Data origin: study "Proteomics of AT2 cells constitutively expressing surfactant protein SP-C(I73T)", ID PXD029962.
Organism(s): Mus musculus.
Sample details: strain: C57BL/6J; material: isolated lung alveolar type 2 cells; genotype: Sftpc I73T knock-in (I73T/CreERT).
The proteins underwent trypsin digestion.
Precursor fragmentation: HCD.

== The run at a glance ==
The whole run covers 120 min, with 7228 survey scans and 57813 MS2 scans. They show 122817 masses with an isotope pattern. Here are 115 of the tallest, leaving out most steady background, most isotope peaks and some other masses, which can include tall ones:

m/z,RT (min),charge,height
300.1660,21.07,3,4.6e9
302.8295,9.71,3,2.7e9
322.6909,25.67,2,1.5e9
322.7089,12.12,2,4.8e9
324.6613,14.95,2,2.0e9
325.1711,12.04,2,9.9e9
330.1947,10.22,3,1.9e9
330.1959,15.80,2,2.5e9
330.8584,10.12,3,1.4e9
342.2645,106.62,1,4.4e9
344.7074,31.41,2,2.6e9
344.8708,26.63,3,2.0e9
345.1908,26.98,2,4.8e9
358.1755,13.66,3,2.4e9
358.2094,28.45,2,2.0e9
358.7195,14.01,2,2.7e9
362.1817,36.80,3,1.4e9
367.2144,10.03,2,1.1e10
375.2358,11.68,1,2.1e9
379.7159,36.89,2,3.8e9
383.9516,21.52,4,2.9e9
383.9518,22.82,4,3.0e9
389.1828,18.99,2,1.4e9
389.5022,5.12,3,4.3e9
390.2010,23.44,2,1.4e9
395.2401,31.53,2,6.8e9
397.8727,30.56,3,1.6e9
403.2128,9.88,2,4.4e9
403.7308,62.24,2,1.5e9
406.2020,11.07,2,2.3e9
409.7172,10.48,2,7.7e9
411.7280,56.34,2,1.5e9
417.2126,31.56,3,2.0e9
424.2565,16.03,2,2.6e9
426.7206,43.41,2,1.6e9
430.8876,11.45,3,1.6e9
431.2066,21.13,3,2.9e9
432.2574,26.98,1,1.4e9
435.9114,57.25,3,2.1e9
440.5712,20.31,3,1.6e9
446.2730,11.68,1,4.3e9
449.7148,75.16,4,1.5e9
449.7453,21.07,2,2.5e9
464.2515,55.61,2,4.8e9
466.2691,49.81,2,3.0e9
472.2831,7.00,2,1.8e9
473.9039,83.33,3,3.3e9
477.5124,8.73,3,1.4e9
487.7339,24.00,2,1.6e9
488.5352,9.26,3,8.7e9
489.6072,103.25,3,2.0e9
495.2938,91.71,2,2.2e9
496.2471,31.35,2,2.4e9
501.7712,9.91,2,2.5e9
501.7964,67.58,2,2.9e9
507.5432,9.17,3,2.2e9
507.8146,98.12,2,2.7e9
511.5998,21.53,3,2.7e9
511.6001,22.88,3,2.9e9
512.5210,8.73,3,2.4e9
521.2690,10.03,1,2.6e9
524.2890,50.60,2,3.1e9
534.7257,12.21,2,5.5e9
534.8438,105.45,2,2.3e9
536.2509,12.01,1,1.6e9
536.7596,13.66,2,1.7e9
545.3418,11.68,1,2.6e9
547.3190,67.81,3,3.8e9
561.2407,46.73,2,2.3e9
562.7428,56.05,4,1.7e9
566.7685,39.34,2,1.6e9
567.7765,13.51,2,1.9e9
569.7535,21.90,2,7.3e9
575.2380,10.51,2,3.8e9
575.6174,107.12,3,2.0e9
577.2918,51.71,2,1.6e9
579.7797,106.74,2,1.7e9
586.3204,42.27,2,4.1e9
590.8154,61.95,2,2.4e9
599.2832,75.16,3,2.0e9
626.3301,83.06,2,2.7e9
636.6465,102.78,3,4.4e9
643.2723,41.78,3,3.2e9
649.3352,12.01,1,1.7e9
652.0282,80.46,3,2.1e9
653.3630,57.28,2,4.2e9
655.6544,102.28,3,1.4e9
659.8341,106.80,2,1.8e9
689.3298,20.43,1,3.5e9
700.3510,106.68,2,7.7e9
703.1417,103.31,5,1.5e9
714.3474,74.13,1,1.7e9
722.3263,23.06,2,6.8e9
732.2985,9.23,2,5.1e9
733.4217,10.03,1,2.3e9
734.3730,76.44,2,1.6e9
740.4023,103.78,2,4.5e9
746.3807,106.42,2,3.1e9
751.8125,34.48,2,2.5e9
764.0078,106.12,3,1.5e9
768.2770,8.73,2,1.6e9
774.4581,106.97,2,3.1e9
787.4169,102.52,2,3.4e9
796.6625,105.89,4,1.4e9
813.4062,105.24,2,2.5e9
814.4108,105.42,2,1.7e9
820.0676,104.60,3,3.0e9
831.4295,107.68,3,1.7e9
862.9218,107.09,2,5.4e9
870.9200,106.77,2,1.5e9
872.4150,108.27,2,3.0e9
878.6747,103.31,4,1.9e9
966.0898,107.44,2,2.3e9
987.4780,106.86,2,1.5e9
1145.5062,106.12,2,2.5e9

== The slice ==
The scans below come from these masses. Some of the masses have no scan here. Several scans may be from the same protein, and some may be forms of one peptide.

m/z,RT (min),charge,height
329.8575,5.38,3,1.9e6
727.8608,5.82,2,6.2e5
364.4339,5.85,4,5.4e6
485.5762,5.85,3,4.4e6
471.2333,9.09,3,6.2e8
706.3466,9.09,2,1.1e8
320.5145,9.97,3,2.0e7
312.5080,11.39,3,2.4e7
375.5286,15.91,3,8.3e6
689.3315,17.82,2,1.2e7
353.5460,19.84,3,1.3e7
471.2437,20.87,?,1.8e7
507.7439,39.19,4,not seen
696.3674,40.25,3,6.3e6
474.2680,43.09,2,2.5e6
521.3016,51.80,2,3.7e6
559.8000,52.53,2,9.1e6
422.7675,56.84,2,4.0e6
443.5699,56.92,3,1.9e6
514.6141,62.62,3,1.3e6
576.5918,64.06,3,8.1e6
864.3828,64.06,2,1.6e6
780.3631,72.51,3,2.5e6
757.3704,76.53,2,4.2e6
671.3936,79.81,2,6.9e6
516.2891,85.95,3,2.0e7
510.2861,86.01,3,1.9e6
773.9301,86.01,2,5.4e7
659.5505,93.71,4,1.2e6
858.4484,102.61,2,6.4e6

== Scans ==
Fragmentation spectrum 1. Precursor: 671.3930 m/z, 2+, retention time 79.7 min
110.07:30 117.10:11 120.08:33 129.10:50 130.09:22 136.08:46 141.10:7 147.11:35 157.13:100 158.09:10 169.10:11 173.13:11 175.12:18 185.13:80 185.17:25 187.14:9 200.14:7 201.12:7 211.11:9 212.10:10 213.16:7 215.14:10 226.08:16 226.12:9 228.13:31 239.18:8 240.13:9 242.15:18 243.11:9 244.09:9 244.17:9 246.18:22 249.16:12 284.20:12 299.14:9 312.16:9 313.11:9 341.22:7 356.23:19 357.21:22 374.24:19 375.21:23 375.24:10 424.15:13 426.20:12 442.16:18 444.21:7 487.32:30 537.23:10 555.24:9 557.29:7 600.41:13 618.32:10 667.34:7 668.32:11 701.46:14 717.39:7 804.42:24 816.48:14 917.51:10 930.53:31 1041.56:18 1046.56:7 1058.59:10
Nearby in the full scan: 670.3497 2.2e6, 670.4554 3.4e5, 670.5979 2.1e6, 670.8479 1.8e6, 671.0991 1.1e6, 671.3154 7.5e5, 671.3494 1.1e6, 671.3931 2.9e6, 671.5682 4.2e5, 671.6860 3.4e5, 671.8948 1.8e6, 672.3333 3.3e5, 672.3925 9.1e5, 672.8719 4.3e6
Labelled peaks:
mz,ion
129.10,y(1)-H2O
130.09,y(1)-NH3
147.11,y(1)
157.13,a(2)
185.13,b(2)
246.18,y(2)
284.20,b(3)
341.22,int LVQ
356.23,y(3)-H2O
357.21,y(3)-NH3
374.24,y(3)
444.21,int NDTL
487.32,y(4)
600.41,y(5)
701.46,y(6)
816.48,y(7)
930.53,y(8)
1041.56,y(9)-NH3
1058.59,y(9)
Peptide call: ALVQNDTLLQVK
Estimated probability: 99%
Protein: H1.10 linker histone (H1f10, A0A991ENW0)

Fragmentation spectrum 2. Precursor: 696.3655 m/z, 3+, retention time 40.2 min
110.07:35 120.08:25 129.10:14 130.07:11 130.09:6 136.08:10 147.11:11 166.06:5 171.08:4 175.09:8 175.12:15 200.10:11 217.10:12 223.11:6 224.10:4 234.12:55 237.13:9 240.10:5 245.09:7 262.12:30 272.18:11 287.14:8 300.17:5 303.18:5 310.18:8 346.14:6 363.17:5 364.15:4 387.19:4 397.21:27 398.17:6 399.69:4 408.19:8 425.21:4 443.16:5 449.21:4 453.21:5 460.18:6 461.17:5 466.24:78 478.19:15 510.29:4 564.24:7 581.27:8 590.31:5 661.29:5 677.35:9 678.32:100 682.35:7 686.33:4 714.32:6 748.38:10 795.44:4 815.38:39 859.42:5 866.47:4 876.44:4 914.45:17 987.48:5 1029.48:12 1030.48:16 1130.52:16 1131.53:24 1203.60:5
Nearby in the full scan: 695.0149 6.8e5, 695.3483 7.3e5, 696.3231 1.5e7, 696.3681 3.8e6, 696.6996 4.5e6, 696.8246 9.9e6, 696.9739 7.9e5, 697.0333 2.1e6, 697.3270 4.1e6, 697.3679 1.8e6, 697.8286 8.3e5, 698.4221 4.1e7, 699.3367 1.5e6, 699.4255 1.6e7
Labelled peaks:
mz,ion
129.10,y(1)-H2O
130.09,y(1)-NH3
147.11,y(1)
287.14,b(3)
387.19,y(3)-H2O
398.17,b(4)-NH3
590.31,y(5)
677.35,y(6)
682.35,b(7)-H2O
748.38,y(7)
795.44,b(8)-H2O
859.42,y(8)-NH3
866.47,b(9)-H2O
876.44,y(8)
987.48,y(9)-NH3
1203.60,y(11)
Peptide call: QSAQLTALAAQQQASGKEEK
Estimated probability: 90%
Protein: Synapse-associated protein 1 (Syap1, Q9D5V6)

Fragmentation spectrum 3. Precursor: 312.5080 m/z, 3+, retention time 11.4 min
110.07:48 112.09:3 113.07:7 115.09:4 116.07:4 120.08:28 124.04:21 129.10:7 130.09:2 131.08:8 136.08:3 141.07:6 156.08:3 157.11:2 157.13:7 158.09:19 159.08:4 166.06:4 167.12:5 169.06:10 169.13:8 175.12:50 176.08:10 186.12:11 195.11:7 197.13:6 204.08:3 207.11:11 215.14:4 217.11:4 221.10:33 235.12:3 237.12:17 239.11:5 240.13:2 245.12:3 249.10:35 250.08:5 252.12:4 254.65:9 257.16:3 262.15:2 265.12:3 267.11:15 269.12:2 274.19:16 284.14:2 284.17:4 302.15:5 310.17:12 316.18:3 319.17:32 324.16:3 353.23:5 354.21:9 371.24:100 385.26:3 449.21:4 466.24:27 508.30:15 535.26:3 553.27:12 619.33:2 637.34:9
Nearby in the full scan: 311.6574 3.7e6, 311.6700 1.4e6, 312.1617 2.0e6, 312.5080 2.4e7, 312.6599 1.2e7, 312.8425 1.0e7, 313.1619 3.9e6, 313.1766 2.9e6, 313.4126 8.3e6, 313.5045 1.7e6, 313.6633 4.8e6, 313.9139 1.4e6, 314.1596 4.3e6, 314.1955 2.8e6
Labelled peaks:
mz,ion
110.07,imm H
112.09,imm R-NH3
157.11,y(1)-H2O
158.09,a(2)
169.06,b(2)-NH3
169.13,int PV-CO
175.12,y(1)
186.12,y(3)²⁺
197.13,int PV
235.12,int HP
239.11,int EH-CO
249.10,int EH-H2O
254.65,y(4)²⁺
257.16,y(2)-NH3
267.11,int EH
274.19,y(2)
310.17,y(5)-H2O²⁺
319.17,y(5)²⁺
353.23,y(3)-H2O
354.21,y(3)-NH3
371.24,y(3)
508.30,y(4)
619.33,y(5)-H2O
637.34,y(5)
Peptide call: NAIEHPVR
Estimated probability: 99%
Protein: Transmembrane 9 superfamily member 2 (Tm9sf2, P58021)

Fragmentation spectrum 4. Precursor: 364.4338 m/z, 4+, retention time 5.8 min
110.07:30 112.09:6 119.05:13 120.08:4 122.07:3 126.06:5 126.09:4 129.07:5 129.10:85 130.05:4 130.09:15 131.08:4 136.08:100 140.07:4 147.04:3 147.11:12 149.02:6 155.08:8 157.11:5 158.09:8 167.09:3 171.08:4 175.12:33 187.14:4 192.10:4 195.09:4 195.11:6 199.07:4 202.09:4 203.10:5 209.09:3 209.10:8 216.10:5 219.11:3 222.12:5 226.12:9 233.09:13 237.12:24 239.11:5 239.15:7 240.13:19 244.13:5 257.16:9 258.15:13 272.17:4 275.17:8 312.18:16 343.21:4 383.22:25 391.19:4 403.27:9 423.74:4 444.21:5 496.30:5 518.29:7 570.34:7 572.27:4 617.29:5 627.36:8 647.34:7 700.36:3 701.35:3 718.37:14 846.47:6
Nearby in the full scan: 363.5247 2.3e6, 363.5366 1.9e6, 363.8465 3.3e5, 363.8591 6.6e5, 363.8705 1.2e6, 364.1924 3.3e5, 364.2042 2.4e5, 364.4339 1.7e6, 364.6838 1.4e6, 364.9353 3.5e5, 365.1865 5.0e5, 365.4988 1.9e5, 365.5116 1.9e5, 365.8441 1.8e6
Labelled peaks:
mz,ion
129.10,y(1)-H2O
130.09,y(1)-NH3
136.08,imm Y
147.11,y(1)
237.12,a(2)
257.16,y(2)-H2O
258.15,y(2)-NH3
275.17,y(2)
403.27,y(3)
423.74,y(7)²⁺
444.21,int KAED
518.29,y(4)
647.34,y(5)
700.36,y(6)-H2O
701.35,y(6)-NH3
718.37,y(6)
846.47,y(7)
Peptide call: TYNTEKAEDKQK
Estimated probability: 98%
Protein: Transmembrane 9 superfamily member 2 (Tm9sf2, P58021)

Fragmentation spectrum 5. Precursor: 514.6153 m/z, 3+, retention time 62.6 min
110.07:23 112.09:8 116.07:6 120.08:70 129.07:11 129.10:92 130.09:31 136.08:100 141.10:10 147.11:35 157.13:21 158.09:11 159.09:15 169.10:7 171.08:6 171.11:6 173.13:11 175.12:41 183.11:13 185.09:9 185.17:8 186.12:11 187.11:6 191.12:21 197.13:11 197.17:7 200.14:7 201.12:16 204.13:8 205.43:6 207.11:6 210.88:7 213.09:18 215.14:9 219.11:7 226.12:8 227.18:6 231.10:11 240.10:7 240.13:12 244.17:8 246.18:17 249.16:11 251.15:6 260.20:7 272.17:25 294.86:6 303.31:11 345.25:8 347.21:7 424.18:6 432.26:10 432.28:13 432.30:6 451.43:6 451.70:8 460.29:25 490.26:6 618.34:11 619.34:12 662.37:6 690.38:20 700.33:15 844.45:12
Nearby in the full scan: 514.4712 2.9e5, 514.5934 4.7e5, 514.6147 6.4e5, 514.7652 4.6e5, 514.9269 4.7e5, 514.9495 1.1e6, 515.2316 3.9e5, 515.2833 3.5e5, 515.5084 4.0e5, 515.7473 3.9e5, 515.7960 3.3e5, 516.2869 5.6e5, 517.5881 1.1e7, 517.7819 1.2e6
Labelled peaks:
mz,ion
120.08,imm F
129.10,y(1)-H2O
130.09,y(1)-NH3
136.08,imm Y
147.11,y(1)
173.13,y(3)²⁺
183.11,b(2)-NH3
200.14,b(2)
246.18,y(2)
345.25,y(3)
347.21,b(3)
432.28,y(4)
432.30,a(4)
460.29,b(4)
662.37,y(6)
Peptide call: KAFLYEQTESVVK
Estimated probability: 99%
Protein: Ras GTPase-activating-like protein IQGAP2 (Iqgap2, Q3UQ44)

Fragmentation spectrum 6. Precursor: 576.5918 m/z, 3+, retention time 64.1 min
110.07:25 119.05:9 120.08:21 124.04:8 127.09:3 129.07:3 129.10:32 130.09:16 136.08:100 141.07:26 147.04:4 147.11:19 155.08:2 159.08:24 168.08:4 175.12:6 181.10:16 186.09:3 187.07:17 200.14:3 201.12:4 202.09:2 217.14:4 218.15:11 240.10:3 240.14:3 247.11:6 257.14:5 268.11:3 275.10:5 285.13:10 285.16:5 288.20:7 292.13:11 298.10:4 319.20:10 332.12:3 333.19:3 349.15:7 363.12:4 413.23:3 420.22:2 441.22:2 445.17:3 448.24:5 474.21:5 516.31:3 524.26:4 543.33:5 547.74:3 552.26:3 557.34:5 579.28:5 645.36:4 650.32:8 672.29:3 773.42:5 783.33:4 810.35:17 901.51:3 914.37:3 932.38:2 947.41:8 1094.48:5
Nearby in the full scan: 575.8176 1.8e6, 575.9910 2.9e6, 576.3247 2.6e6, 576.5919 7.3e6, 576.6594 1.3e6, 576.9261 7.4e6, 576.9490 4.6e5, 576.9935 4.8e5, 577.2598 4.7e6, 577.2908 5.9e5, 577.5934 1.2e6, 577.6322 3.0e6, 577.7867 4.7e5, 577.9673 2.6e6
Labelled peaks:
mz,ion
110.07,imm H
120.08,imm F
129.10,y(1)-H2O
130.09,y(1)-NH3
136.08,imm Y
147.11,y(1)
159.08,a(2)
186.09,int QG
187.07,b(2)
200.14,y(2)-H2O
201.12,y(2)-NH3
218.15,y(2)
257.14,int FH-CO
285.13,int FH
285.16,int QGV
292.13,int YQ
298.10,int HC(cam)
319.20,y(3)
332.12,b(3)-H2O
349.15,int YQG
363.12,int C(cam)AM
441.22,int GVFH
445.17,int FHC(cam)
448.24,y(4)
474.21,y(8)²⁺
547.74,y(9)²⁺
579.28,y(5)
650.32,y(6)
810.35,y(7)
947.41,y(8)
1094.48,y(9)
Peptide call: GEYQGVFHC(cam)AMETAK
Estimated probability: 99%
Protein: Mitochondrial dicarboxylate carrier (Slc25a10, Q9QZD8)

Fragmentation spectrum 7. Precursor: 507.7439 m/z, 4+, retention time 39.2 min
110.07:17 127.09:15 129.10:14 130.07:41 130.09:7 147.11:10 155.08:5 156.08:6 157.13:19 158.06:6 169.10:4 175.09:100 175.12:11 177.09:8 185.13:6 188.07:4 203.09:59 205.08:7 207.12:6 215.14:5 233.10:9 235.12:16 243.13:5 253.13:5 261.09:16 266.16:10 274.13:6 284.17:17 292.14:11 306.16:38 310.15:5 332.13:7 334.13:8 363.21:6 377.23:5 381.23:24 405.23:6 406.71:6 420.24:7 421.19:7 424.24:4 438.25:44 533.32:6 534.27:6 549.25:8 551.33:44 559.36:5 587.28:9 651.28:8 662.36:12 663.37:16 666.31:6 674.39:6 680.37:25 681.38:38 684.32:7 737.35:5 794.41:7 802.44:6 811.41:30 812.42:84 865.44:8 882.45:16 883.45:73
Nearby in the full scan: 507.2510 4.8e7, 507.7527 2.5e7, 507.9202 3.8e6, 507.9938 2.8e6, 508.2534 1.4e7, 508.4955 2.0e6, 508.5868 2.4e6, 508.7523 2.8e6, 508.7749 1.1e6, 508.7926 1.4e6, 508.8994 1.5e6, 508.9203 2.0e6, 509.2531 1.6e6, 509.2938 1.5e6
Labelled peaks:
mz,ion
110.07,imm H
157.13,a(2)
175.12,y(1)
185.13,b(2)
306.16,y(2)
421.19,y(3)
549.25,y(4)
Peptide call: ALEDETKNHEAQIQDMR
Estimated probability: 90%
Protein: Myosin-10 (Myh10, Q61879)

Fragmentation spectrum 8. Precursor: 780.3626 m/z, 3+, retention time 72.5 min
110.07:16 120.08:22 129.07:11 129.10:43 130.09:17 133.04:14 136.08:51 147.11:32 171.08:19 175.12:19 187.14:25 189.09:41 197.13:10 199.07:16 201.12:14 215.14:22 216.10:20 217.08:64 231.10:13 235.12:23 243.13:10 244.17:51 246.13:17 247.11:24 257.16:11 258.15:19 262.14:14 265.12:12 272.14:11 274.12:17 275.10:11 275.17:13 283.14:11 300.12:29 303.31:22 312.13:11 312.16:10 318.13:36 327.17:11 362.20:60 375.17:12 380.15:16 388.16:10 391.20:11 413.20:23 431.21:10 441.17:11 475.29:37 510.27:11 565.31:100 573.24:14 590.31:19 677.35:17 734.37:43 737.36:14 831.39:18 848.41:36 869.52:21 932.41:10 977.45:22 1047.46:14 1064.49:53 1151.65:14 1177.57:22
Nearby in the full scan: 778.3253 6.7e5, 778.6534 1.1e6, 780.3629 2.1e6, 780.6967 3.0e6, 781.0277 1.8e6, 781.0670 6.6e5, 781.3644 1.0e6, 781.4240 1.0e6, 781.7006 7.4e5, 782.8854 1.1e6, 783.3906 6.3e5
Labelled peaks:
mz,ion
129.10,y(1)-H2O
130.09,y(1)-NH3
133.04,imm C(cam)
147.11,y(1)
187.14,int TL-CO
189.09,a(2)
197.13,int TL-H2O
199.07,b(2)-H2O
201.12,int IS
215.14,int TL
216.10,int NT
217.08,b(2)
231.10,int TE
243.13,int EI
246.13,int LC(cam)-CO
257.16,y(2)-H2O
258.15,y(2)-NH3
274.12,int LC(cam)
275.17,y(2)
300.12,b(3)-H2O
318.13,b(3)
362.20,y(3)
375.17,int TLC(cam)
388.16,int C(cam)LN
413.20,b(4)-H2O
431.21,b(4)
475.29,y(4)
573.24,b(5)-H2O
590.31,y(5)
677.35,y(6)
734.37,y(7)
831.39,y(8)-NH3
848.41,y(8)
932.41,b(8)
977.45,y(9)
1047.46,y(10)-NH3
1064.49,y(10)
1177.57,y(11)
Peptide call: TDTLC(cam)LNNTEISENGSDLSQK
Estimated probability: 99%
Protein: Ankycorbin (Rai14, Q9EP71)

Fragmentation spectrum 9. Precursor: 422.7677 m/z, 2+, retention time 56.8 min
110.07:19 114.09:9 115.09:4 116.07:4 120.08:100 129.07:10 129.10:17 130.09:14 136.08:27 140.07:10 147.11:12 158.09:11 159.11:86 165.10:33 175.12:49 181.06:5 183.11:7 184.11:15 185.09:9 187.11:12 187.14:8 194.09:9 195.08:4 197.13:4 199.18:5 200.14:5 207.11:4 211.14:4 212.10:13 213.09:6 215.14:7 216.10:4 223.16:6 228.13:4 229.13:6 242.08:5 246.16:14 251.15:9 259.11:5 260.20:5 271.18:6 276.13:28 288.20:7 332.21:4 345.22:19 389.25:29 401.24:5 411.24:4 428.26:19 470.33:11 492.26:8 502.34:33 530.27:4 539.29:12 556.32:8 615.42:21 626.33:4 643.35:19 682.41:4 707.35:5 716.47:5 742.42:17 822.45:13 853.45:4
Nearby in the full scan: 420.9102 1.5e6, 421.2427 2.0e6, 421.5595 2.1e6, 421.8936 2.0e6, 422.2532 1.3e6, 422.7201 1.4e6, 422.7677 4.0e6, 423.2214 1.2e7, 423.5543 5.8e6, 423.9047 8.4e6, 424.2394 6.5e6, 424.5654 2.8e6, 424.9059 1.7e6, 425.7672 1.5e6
Labelled peaks:
mz,ion
158.09,y(1)-NH3
175.12,y(1)
212.10,b(2)-H2O
213.09,b(2)-NH3
271.18,y(2)-NH3
288.20,y(2)
389.25,y(3)
502.34,y(4)
615.42,y(5)
716.47,y(6)
Peptide call: QTIITLR
Estimated probability: 99%
Protein: Ras GTPase-activating-like protein IQGAP2 (Iqgap2, Q3UQ44)

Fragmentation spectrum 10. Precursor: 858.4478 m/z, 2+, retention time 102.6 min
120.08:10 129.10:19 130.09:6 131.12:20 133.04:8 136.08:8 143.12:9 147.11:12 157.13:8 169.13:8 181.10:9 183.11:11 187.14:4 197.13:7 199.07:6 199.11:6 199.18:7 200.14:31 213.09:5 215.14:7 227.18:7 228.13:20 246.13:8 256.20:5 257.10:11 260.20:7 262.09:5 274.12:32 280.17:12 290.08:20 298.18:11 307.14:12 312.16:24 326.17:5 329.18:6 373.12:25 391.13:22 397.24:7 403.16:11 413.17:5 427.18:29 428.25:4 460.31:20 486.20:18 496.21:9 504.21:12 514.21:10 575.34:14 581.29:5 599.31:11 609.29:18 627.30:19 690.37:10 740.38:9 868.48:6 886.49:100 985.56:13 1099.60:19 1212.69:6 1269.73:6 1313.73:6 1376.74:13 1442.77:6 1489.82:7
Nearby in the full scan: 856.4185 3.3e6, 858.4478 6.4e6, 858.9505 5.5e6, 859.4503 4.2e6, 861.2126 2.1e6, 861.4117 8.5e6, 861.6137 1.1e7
Labelled peaks:
mz,ion
129.10,y(1)-H2O
130.09,y(1)-NH3
133.04,imm C(cam)
147.11,y(1)
246.13,a(2)
260.20,y(2)
274.12,b(2)
312.16,int PVD
329.18,int TLN
373.12,int C(cam)ET-H2O
391.13,int C(cam)ET
403.16,b(3)
427.18,int PVDD
428.25,int TLNV
460.31,y(4)
486.20,b(4)-H2O
504.21,b(4)
514.21,int PVDDS
575.34,y(5)
627.30,int PVDDSL
690.37,y(6)
868.48,y(8)-H2O
886.49,y(8)
985.56,y(9)
1099.60,y(10)
1212.69,y(11)
1313.73,y(12)
1442.77,y(13)
Peptide call: IC(cam)ETLNVPVDDSLIK
Estimated probability: 99%
Protein: EF-hand domain-containing protein 1 (Efhc1, Q9D9T8)

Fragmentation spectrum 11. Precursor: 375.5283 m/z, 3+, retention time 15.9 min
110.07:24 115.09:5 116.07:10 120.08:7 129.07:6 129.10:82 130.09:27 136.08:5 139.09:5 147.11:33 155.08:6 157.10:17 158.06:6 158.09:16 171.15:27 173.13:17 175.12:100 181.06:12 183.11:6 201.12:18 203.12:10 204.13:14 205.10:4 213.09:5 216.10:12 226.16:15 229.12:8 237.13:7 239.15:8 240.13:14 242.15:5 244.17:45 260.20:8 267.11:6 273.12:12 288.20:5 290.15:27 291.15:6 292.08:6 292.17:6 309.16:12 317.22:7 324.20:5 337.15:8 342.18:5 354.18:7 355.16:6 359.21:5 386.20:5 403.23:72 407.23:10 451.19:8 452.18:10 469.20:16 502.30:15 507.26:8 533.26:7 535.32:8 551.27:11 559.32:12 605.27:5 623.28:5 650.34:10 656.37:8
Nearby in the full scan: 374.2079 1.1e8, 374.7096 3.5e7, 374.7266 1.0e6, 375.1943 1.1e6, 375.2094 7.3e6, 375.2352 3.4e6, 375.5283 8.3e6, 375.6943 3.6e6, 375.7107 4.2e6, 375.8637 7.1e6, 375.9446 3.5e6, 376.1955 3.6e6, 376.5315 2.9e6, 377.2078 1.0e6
Labelled peaks:
mz,ion
158.09,y(1)-NH3
175.12,y(1)
273.12,y(2)-NH3
290.15,y(2)
337.15,b(3)-NH3
354.18,b(3)
386.20,y(7)²⁺
403.23,y(3)
451.19,b(4)-H2O
452.18,b(4)-NH3
469.20,b(4)
502.30,y(4)
559.32,y(5)
605.27,b(6)-H2O
623.28,b(6)
656.37,y(6)
Peptide call: N(-nh3)QKDPGVLDR
Estimated probability: 45%
Next best: NQ(-nh3)KDPGVLDR (confidence 25%); none of these (confidence 30%)
Protein: Protein S100-A11 (S100a11, P50543), if the peptide is right

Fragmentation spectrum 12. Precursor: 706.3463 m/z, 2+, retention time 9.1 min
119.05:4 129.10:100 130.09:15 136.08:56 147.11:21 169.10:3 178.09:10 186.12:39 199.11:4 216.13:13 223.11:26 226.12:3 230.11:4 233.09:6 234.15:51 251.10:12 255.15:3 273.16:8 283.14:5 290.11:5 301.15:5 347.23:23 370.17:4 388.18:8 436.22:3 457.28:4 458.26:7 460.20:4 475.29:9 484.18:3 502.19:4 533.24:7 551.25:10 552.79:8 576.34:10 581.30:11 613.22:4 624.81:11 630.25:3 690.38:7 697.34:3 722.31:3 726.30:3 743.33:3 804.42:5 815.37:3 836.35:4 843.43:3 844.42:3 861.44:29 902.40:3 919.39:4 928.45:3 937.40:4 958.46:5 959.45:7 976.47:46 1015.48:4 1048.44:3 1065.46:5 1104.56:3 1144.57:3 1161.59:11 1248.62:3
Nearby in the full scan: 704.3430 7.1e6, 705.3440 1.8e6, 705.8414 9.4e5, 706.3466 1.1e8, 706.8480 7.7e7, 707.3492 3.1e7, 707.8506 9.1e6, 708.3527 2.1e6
Labelled peaks:
mz,ion
129.10,y(1)-H2O
130.09,y(1)-NH3
136.08,imm Y
147.11,y(1)
186.12,int GK
216.13,y(2)-H2O
223.11,a(2)
230.11,int TQ
233.09,b(2)-H2O
234.15,y(2)
251.10,b(2)
255.15,int SGK-H2O
273.16,int SGK
290.11,b(3)-H2O
301.15,int GKD
347.23,y(3)
388.18,int SGKD
436.22,b(4)
457.28,y(4)-H2O
458.26,y(4)-NH3
460.20,b(9)-H2O²⁺
475.29,y(4)
533.24,b(10)²⁺
551.25,b(5)
552.79,y(10)²⁺
576.34,y(5)
581.30,y(11)²⁺
624.81,y(12)²⁺
690.38,y(6)
697.34,parent-H2O²⁺
722.31,b(7)
804.42,y(7)
836.35,b(8)
843.43,y(8)-H2O
844.42,y(8)-NH3
861.44,y(8)
919.39,b(9)-H2O
937.40,b(9)
958.46,y(9)-H2O
959.45,y(9)-NH3
976.47,y(9)
1048.44,b(10)-NH3
1065.46,b(10)
1104.56,y(10)
1144.57,y(11)-NH3
1161.59,y(11)
1248.62,y(12)
Peptide call: YSGKDGNNTQLSK
Estimated probability: 99%
Protein: Protein S100-A11 (S100a11, P50543)

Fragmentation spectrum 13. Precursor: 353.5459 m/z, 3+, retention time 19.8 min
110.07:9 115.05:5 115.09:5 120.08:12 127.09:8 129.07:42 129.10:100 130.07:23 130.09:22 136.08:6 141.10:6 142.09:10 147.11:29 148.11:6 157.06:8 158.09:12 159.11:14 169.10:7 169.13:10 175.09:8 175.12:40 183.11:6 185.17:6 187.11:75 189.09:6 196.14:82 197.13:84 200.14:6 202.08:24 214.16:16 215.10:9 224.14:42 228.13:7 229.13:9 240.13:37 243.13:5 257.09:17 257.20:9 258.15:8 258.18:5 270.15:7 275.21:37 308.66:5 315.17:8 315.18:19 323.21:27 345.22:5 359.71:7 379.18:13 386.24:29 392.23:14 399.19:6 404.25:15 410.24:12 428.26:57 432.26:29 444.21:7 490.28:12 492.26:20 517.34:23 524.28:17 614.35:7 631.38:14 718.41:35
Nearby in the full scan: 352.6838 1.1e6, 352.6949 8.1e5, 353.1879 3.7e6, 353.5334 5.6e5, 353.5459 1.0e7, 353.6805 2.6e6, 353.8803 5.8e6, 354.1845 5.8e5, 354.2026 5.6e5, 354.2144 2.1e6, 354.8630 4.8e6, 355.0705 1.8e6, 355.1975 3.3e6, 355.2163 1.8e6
Labelled peaks:
mz,ion
129.10,y(1)-H2O
130.09,y(1)-NH3
147.11,y(1)
214.16,a(2)
224.14,b(2)-H2O
257.20,y(2)-H2O
258.18,y(2)-NH3
275.21,y(2)
315.17,int SNL
323.21,b(3)-H2O
359.71,y(6)²⁺
386.24,y(3)-H2O
404.25,y(3)
410.24,b(4)-H2O
444.21,int SNLE
517.34,y(4)
524.28,b(5)-H2O
614.35,y(5)-NH3
631.38,y(5)
718.41,y(6)
Peptide call: QIVSNLEKK
Estimated probability: 50%
Next best: QLVSNLEKK (confidence 50%)
Protein: Myosin-10 (Myh10, Q61879) (or a close relative)

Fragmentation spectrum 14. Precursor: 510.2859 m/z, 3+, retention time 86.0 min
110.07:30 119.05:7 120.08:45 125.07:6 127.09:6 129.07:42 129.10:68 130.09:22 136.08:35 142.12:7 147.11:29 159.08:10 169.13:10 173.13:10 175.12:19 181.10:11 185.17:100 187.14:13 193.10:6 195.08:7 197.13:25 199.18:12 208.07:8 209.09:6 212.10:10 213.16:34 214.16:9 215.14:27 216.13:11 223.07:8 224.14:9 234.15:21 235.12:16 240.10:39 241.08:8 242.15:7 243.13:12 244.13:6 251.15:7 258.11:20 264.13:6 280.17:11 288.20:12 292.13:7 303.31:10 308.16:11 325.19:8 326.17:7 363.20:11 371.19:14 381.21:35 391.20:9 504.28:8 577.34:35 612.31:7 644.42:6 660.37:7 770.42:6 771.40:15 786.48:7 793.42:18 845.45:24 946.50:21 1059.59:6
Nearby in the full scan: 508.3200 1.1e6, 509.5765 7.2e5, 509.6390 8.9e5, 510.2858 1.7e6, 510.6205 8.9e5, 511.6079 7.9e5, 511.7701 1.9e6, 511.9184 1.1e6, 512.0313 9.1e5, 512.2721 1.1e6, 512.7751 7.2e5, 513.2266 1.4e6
Labelled peaks: no ion series assigned
Peptide call: no confident match

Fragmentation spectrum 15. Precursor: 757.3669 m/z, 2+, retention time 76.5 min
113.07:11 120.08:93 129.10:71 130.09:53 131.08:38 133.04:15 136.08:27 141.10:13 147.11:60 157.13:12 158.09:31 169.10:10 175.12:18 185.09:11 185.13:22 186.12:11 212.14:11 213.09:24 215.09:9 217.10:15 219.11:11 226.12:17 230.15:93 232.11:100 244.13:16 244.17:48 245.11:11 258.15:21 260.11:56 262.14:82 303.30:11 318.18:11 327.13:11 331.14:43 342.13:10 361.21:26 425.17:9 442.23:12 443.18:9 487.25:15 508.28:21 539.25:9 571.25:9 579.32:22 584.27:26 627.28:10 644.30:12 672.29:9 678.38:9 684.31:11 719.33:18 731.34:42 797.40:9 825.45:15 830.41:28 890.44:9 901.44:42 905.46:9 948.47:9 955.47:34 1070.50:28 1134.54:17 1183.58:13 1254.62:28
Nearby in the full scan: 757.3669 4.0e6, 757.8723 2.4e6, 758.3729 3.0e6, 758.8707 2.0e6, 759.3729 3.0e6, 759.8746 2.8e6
Labelled peaks:
mz,ion
133.04,a(1)
136.08,imm Y
158.09,y(1)-NH3
175.12,y(1)
232.11,a(2)
260.11,b(2)
331.14,b(3)
684.31,y(5)
797.40,y(6)
830.41,b(8)
955.47,y(8)
1070.50,y(9)
1183.58,y(10)
1254.62,y(11)
Peptide call: C(cam)VALDGTIYC(cam)VSR
Estimated probability: 99%
Protein: Kelch repeat and BTB domain-containing protein 11 (Kbtbd11, Q8BNW9)

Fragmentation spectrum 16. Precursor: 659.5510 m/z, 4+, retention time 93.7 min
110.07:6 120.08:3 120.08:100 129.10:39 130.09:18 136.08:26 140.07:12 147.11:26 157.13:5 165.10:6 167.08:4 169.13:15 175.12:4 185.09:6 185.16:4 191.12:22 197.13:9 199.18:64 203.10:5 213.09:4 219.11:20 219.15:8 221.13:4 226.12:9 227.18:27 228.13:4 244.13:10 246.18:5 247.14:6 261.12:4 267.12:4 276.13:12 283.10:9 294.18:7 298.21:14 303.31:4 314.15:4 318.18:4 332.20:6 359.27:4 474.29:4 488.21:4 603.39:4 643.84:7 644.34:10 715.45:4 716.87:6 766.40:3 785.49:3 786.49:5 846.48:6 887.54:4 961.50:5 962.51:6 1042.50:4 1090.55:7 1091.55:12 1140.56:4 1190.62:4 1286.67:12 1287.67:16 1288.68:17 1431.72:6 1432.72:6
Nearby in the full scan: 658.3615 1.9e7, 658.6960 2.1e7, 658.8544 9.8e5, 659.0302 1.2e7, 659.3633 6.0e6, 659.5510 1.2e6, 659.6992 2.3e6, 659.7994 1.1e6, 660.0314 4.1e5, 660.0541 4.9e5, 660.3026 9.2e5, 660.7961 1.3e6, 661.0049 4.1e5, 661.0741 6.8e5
Labelled peaks:
mz,ion
120.08,imm F
129.10,y(1)-H2O
130.09,y(1)-NH3
136.08,imm Y
147.11,y(1)
203.10,a(2)
213.09,b(2)-H2O
221.13,y(3)²⁺
294.18,y(2)
488.21,b(4)-H2O
Peptide call: ETFQMYDKDESGYVDRETFFK
Estimated probability: 60%
Next best: none of these (confidence 40%)
Protein: EF-hand domain-containing protein 1 (Efhc1, Q9D9T8), if the peptide is right

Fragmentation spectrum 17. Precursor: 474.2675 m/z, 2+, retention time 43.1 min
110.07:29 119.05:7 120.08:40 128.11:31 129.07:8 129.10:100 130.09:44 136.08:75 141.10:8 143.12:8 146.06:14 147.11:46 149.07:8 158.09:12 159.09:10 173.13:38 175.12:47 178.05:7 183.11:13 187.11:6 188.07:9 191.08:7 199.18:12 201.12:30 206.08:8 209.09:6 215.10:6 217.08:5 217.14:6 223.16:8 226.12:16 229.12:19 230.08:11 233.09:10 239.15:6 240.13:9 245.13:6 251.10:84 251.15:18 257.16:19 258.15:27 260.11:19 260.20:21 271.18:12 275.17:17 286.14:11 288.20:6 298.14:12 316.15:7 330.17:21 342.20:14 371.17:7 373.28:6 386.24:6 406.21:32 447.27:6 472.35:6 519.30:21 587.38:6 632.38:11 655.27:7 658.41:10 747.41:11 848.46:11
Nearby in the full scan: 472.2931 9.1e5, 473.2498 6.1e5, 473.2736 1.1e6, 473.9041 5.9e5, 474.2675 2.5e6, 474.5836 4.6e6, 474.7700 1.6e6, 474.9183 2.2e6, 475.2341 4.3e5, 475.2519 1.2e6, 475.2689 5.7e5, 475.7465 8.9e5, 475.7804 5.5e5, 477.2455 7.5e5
Labelled peaks:
mz,ion
129.10,y(1)-H2O
130.09,y(1)-NH3
147.11,y(1)
173.13,a(2)
183.11,b(2)-H2O
201.12,b(2)
257.16,y(2)-H2O
258.15,y(2)-NH3
275.17,y(2)
298.14,b(3)-H2O
316.15,b(3)
330.17,int TDI
342.20,int DII
406.21,y(3)
519.30,y(4)
632.38,y(5)
747.41,y(6)
848.46,y(7)
Peptide call: VTDIIMQK
Estimated probability: 99%
Protein: Kinesin-like protein KIF21A (Kif21a, Q9QXL2)
Likely also present: DYQDNKADVILK [z=3] - y(2) 260.20, y(3) 373.28, y(4) 472.35, y(5) 587.38, y(6) 658.41

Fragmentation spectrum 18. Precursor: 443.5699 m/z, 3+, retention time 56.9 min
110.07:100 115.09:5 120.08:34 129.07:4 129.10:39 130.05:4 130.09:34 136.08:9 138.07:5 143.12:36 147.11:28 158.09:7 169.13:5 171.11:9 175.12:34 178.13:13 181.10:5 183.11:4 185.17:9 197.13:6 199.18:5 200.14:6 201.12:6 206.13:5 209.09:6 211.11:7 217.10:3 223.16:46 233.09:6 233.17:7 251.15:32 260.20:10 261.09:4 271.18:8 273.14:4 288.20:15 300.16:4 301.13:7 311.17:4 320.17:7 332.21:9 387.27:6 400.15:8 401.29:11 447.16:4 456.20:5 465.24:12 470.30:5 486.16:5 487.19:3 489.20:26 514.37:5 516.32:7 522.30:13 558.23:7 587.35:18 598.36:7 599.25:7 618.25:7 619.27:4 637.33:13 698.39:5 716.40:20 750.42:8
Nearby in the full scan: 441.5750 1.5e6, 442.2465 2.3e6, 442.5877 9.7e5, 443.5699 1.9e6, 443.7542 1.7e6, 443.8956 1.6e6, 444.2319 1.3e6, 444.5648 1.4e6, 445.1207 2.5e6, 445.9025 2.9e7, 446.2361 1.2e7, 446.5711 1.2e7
Labelled peaks:
mz,ion
110.07,imm H
136.08,imm Y
158.09,y(1)-NH3
175.12,y(1)
271.18,y(2)-NH3
273.14,a(2)
288.20,y(2)
301.13,b(2)
401.29,y(3)
456.20,b(8)-NH3²⁺
487.19,b(4)
514.37,y(4)
558.23,b(5)
Peptide call: HYEGAEQILIR
Estimated probability: 99%
Protein: L-fucose kinase (Fcsk, Q7TMC8)

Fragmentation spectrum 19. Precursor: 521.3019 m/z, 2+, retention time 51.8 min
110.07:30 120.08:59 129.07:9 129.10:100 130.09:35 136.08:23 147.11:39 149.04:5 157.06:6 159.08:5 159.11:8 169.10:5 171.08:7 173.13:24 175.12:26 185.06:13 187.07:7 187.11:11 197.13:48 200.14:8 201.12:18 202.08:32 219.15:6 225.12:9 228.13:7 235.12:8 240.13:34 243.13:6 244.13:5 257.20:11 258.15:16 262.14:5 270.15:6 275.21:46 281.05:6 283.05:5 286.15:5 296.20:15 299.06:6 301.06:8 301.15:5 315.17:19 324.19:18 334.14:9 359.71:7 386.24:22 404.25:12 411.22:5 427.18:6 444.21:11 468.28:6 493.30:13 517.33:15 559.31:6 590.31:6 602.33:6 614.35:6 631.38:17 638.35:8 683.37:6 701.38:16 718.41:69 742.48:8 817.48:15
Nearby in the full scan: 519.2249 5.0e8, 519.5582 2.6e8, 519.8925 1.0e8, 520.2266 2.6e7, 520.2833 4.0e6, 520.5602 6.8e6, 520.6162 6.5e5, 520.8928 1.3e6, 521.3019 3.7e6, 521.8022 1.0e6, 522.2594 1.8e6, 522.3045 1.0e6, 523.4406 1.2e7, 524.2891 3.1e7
Labelled peaks:
mz,ion
129.10,y(1)-H2O
130.09,y(1)-NH3
147.11,y(1)
197.13,a(2)
225.12,b(2)
257.20,y(2)-H2O
275.21,y(2)
296.20,a(3)
301.15,int VSN
315.17,int SNL
324.19,b(3)
359.71,y(6)²⁺
386.24,y(3)-H2O
404.25,y(3)
411.22,b(4)
444.21,int SNLE
517.33,y(4)
614.35,y(5)-NH3
631.38,y(5)
638.35,b(6)
701.38,y(6)-NH3
718.41,y(6)
817.48,y(7)
Peptide call: (pyro)-QIVSNLEKK
Estimated probability: 50%
Next best: (pyro)-QLVSNLEKK (confidence 50%)
Protein: Myosin-10 (Myh10, Q61879) (or a close relative)

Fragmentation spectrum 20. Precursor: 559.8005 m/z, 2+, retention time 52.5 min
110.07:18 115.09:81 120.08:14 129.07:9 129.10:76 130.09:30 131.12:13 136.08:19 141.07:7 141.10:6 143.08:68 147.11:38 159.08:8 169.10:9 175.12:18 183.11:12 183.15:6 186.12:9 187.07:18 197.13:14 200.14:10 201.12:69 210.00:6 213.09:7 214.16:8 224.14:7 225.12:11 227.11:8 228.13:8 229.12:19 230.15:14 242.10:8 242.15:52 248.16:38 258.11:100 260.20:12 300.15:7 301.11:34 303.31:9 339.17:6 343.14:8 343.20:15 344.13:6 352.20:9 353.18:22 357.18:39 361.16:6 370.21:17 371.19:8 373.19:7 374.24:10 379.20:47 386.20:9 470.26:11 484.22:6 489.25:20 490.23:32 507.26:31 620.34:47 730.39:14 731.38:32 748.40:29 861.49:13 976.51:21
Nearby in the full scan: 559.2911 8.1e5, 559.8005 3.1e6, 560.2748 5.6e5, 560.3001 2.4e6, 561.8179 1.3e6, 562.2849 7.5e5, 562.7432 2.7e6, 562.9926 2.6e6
Labelled peaks:
mz,ion
115.09,a(2)
129.10,y(1)-H2O
130.09,y(1)-NH3
143.08,b(2)
147.11,y(1)
159.08,int AD-CO
187.07,int AD
201.12,int DL-CO
214.16,int LQ-CO
229.12,int DL
230.15,y(2)-H2O
242.15,int LQ
248.16,y(2)
258.11,b(3)
300.15,int ADL
343.14,int QMT-H2O
343.20,a(4)
353.18,b(4)-H2O
357.18,int DLQ
361.16,int QMT
370.21,int QIQ
371.19,b(4)
373.19,int IQM
379.20,y(3)
470.26,int DLQI
489.25,y(4)-H2O
490.23,y(4)-NH3
507.26,y(4)
620.34,y(5)
730.39,y(6)-H2O
731.38,y(6)-NH3
748.40,y(6)
861.49,y(7)
976.51,y(8)
Peptide call: AADLQIQMTK
Estimated probability: 99%
Protein: Branched-chain-amino-acid aminotransferase, mitochondrial (Bcat2, O35855)

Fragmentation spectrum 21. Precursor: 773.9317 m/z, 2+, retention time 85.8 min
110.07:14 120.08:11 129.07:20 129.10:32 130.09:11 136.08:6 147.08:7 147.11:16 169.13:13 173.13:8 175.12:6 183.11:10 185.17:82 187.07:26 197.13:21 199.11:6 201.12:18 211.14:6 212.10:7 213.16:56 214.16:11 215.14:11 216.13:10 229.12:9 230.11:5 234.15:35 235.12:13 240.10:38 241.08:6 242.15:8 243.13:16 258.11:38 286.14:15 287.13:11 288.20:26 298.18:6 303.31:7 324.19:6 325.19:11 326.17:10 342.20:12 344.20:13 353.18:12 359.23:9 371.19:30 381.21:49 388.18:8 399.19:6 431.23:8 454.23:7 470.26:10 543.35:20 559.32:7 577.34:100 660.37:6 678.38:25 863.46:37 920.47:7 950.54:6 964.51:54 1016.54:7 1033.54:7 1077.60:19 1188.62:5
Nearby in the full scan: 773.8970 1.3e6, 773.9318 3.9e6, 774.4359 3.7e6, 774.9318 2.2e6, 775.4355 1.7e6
Labelled peaks:
mz,ion
120.08,imm F
129.10,y(1)-H2O
130.09,y(1)-NH3
147.11,y(1)
169.13,int PV-CO
185.17,a(2)
197.13,int PV
199.11,int TP
212.10,int QT-H2O
213.16,b(2)
214.16,int QL-CO
215.14,int LT
216.13,y(2)-H2O
230.11,int QT
234.15,y(2)
240.10,int EQ-H2O
242.15,int QL
243.13,int LE
258.11,int EQ
287.13,int TGQ
298.18,int TPV
324.19,b(3)-H2O
342.20,b(3)
344.20,int PVF
353.18,int LEQ-H2O
371.19,int LEQ
381.21,y(3)
388.18,int TGQT
431.23,int PVFS
470.26,b(4)
559.32,y(5)-H2O
577.34,y(5)
660.37,y(6)-H2O
678.38,y(6)
863.46,y(8)
964.51,y(9)
1077.60,y(10)
1188.62,y(11)-NH3
Peptide call: VLEQLTGQTPVFSK
Estimated probability: 99%
Protein: Large ribosomal subunit protein uL5 (Rpl11, Q9CXW4)

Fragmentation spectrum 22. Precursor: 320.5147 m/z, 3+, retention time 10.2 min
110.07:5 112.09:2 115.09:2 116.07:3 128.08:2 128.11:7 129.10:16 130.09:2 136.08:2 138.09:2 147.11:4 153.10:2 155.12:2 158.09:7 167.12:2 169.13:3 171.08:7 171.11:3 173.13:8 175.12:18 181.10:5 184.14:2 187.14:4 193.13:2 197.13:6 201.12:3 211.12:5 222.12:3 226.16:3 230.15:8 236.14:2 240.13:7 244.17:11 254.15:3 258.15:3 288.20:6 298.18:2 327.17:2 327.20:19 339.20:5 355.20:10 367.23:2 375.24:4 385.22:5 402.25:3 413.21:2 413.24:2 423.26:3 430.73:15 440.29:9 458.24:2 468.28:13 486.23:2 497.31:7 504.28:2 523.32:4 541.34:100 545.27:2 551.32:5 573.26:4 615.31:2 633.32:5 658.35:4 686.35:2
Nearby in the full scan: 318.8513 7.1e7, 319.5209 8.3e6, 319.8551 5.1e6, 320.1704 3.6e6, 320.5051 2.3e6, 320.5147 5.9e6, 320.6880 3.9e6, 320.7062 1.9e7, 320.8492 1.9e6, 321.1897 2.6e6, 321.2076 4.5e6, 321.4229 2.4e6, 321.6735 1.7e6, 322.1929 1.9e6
Labelled peaks:
mz,ion
112.09,imm R-NH3
153.10,b(2)-H2O
158.09,y(1)-NH3
171.11,b(2)
175.12,y(1)
288.20,y(2)
375.24,y(3)
430.73,y(7)²⁺
504.28,y(4)
615.31,y(5)-H2O
633.32,y(5)
Peptide call: VAREESLR
Estimated probability: 99%
Protein: Mitochondrial dicarboxylate carrier (Slc25a10, Q9QZD8)

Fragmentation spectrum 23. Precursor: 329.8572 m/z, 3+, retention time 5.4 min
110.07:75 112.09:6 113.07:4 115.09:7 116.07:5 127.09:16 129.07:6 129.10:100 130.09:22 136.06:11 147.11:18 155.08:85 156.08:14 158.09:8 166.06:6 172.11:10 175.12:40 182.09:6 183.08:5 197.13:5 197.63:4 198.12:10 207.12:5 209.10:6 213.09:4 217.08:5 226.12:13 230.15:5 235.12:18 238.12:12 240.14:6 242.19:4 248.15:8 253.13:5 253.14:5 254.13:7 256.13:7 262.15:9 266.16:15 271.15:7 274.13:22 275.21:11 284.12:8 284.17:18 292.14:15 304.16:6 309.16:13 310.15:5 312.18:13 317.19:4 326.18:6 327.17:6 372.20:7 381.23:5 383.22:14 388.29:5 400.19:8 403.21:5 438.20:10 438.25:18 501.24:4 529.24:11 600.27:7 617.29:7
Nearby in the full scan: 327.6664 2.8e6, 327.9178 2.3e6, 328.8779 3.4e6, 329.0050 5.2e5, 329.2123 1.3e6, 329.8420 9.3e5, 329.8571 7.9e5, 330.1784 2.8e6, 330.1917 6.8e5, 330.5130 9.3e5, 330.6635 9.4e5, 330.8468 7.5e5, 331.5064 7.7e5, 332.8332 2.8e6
Labelled peaks:
mz,ion
112.09,imm R-NH3
129.10,b(2)²⁺
158.09,y(1)-NH3
175.12,y(1)
304.16,y(2)
600.27,y(6)-H2O
Peptide call: KKLEGGAER
Estimated probability: 50%
Next best: none of these (confidence 50%)
Protein: H1.10 linker histone (H1f10, A0A991ENW0), if the peptide is right

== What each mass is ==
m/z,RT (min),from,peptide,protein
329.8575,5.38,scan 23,KKLEGGAER (uncertain),"H1f10, if the peptide is right"
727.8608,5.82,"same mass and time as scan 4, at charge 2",TYNTEKAEDKQK,Tm9sf2
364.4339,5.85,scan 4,TYNTEKAEDKQK,Tm9sf2
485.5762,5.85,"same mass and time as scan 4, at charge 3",TYNTEKAEDKQK,Tm9sf2
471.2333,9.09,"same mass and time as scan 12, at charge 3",YSGKDGNNTQLSK,S100a11
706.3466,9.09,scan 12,YSGKDGNNTQLSK,S100a11
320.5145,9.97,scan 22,VAREESLR,Slc25a10
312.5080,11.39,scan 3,NAIEHPVR,Tm9sf2
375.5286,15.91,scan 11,N(-nh3)QKDPGVLDR (only a guess),"S100a11, if the peptide is right"
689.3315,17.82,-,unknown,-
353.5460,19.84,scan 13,QIVSNLEKK (I or L uncertain),Myh10 (or a close relative)
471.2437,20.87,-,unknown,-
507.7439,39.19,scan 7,ALEDETKNHEAQIQDMR,Myh10
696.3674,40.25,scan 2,QSAQLTALAAQQQASGKEEK,Syap1
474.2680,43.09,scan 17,VTDIIMQK,Kif21a
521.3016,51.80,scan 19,(pyro)-QIVSNLEKK (I or L uncertain),Myh10 (or a close relative)
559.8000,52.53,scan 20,AADLQIQMTK,Bcat2
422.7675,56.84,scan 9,QTIITLR,Iqgap2
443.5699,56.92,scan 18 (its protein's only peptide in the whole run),HYEGAEQILIR,Fcsk (rests on one peptide)
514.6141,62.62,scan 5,KAFLYEQTESVVK,Iqgap2
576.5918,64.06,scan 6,GEYQGVFHC(cam)AMETAK,Slc25a10
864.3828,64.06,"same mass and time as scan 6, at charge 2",GEYQGVFHC(cam)AMETAK,Slc25a10
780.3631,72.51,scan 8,TDTLC(cam)LNNTEISENGSDLSQK,Rai14
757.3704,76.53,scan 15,C(cam)VALDGTIYC(cam)VSR,Kbtbd11
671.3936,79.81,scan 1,ALVQNDTLLQVK,H1f10
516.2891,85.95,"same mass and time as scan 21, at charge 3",VLEQLTGQTPVFSK,Rpl11
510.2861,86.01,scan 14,unknown,-
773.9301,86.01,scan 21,VLEQLTGQTPVFSK,Rpl11
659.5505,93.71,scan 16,ETFQMYDKDESGYVDRETFFK (uncertain),"Efhc1, if the peptide is right"
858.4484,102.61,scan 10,IC(cam)ETLNVPVDDSLIK,Efhc1

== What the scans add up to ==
- Scans 3 and 4: 2 peptides of Transmembrane 9 superfamily member 2 (Tm9sf2, P58021). These scans cover residues 126-137 and 495-502 of its 662 residues.
- Scans 5 and 9: 2 peptides of Ras GTPase-activating-like protein IQGAP2 (Iqgap2, Q3UQ44). These scans cover residues 232-238 and 684-696 of its 1575 residues.
- Scans 6 and 22: 2 peptides of Mitochondrial dicarboxylate carrier (Slc25a10, Q9QZD8). These scans cover residues 150-157 and 231-245 of its 287 residues.
- Scans 7, 13 and 19: 2 peptides of Myosin-10 (Myh10, Q61879). These scans cover residues 1182-1198 and 1441-1449 of its 1976 residues. 1 of the peptides could also come from a close relative.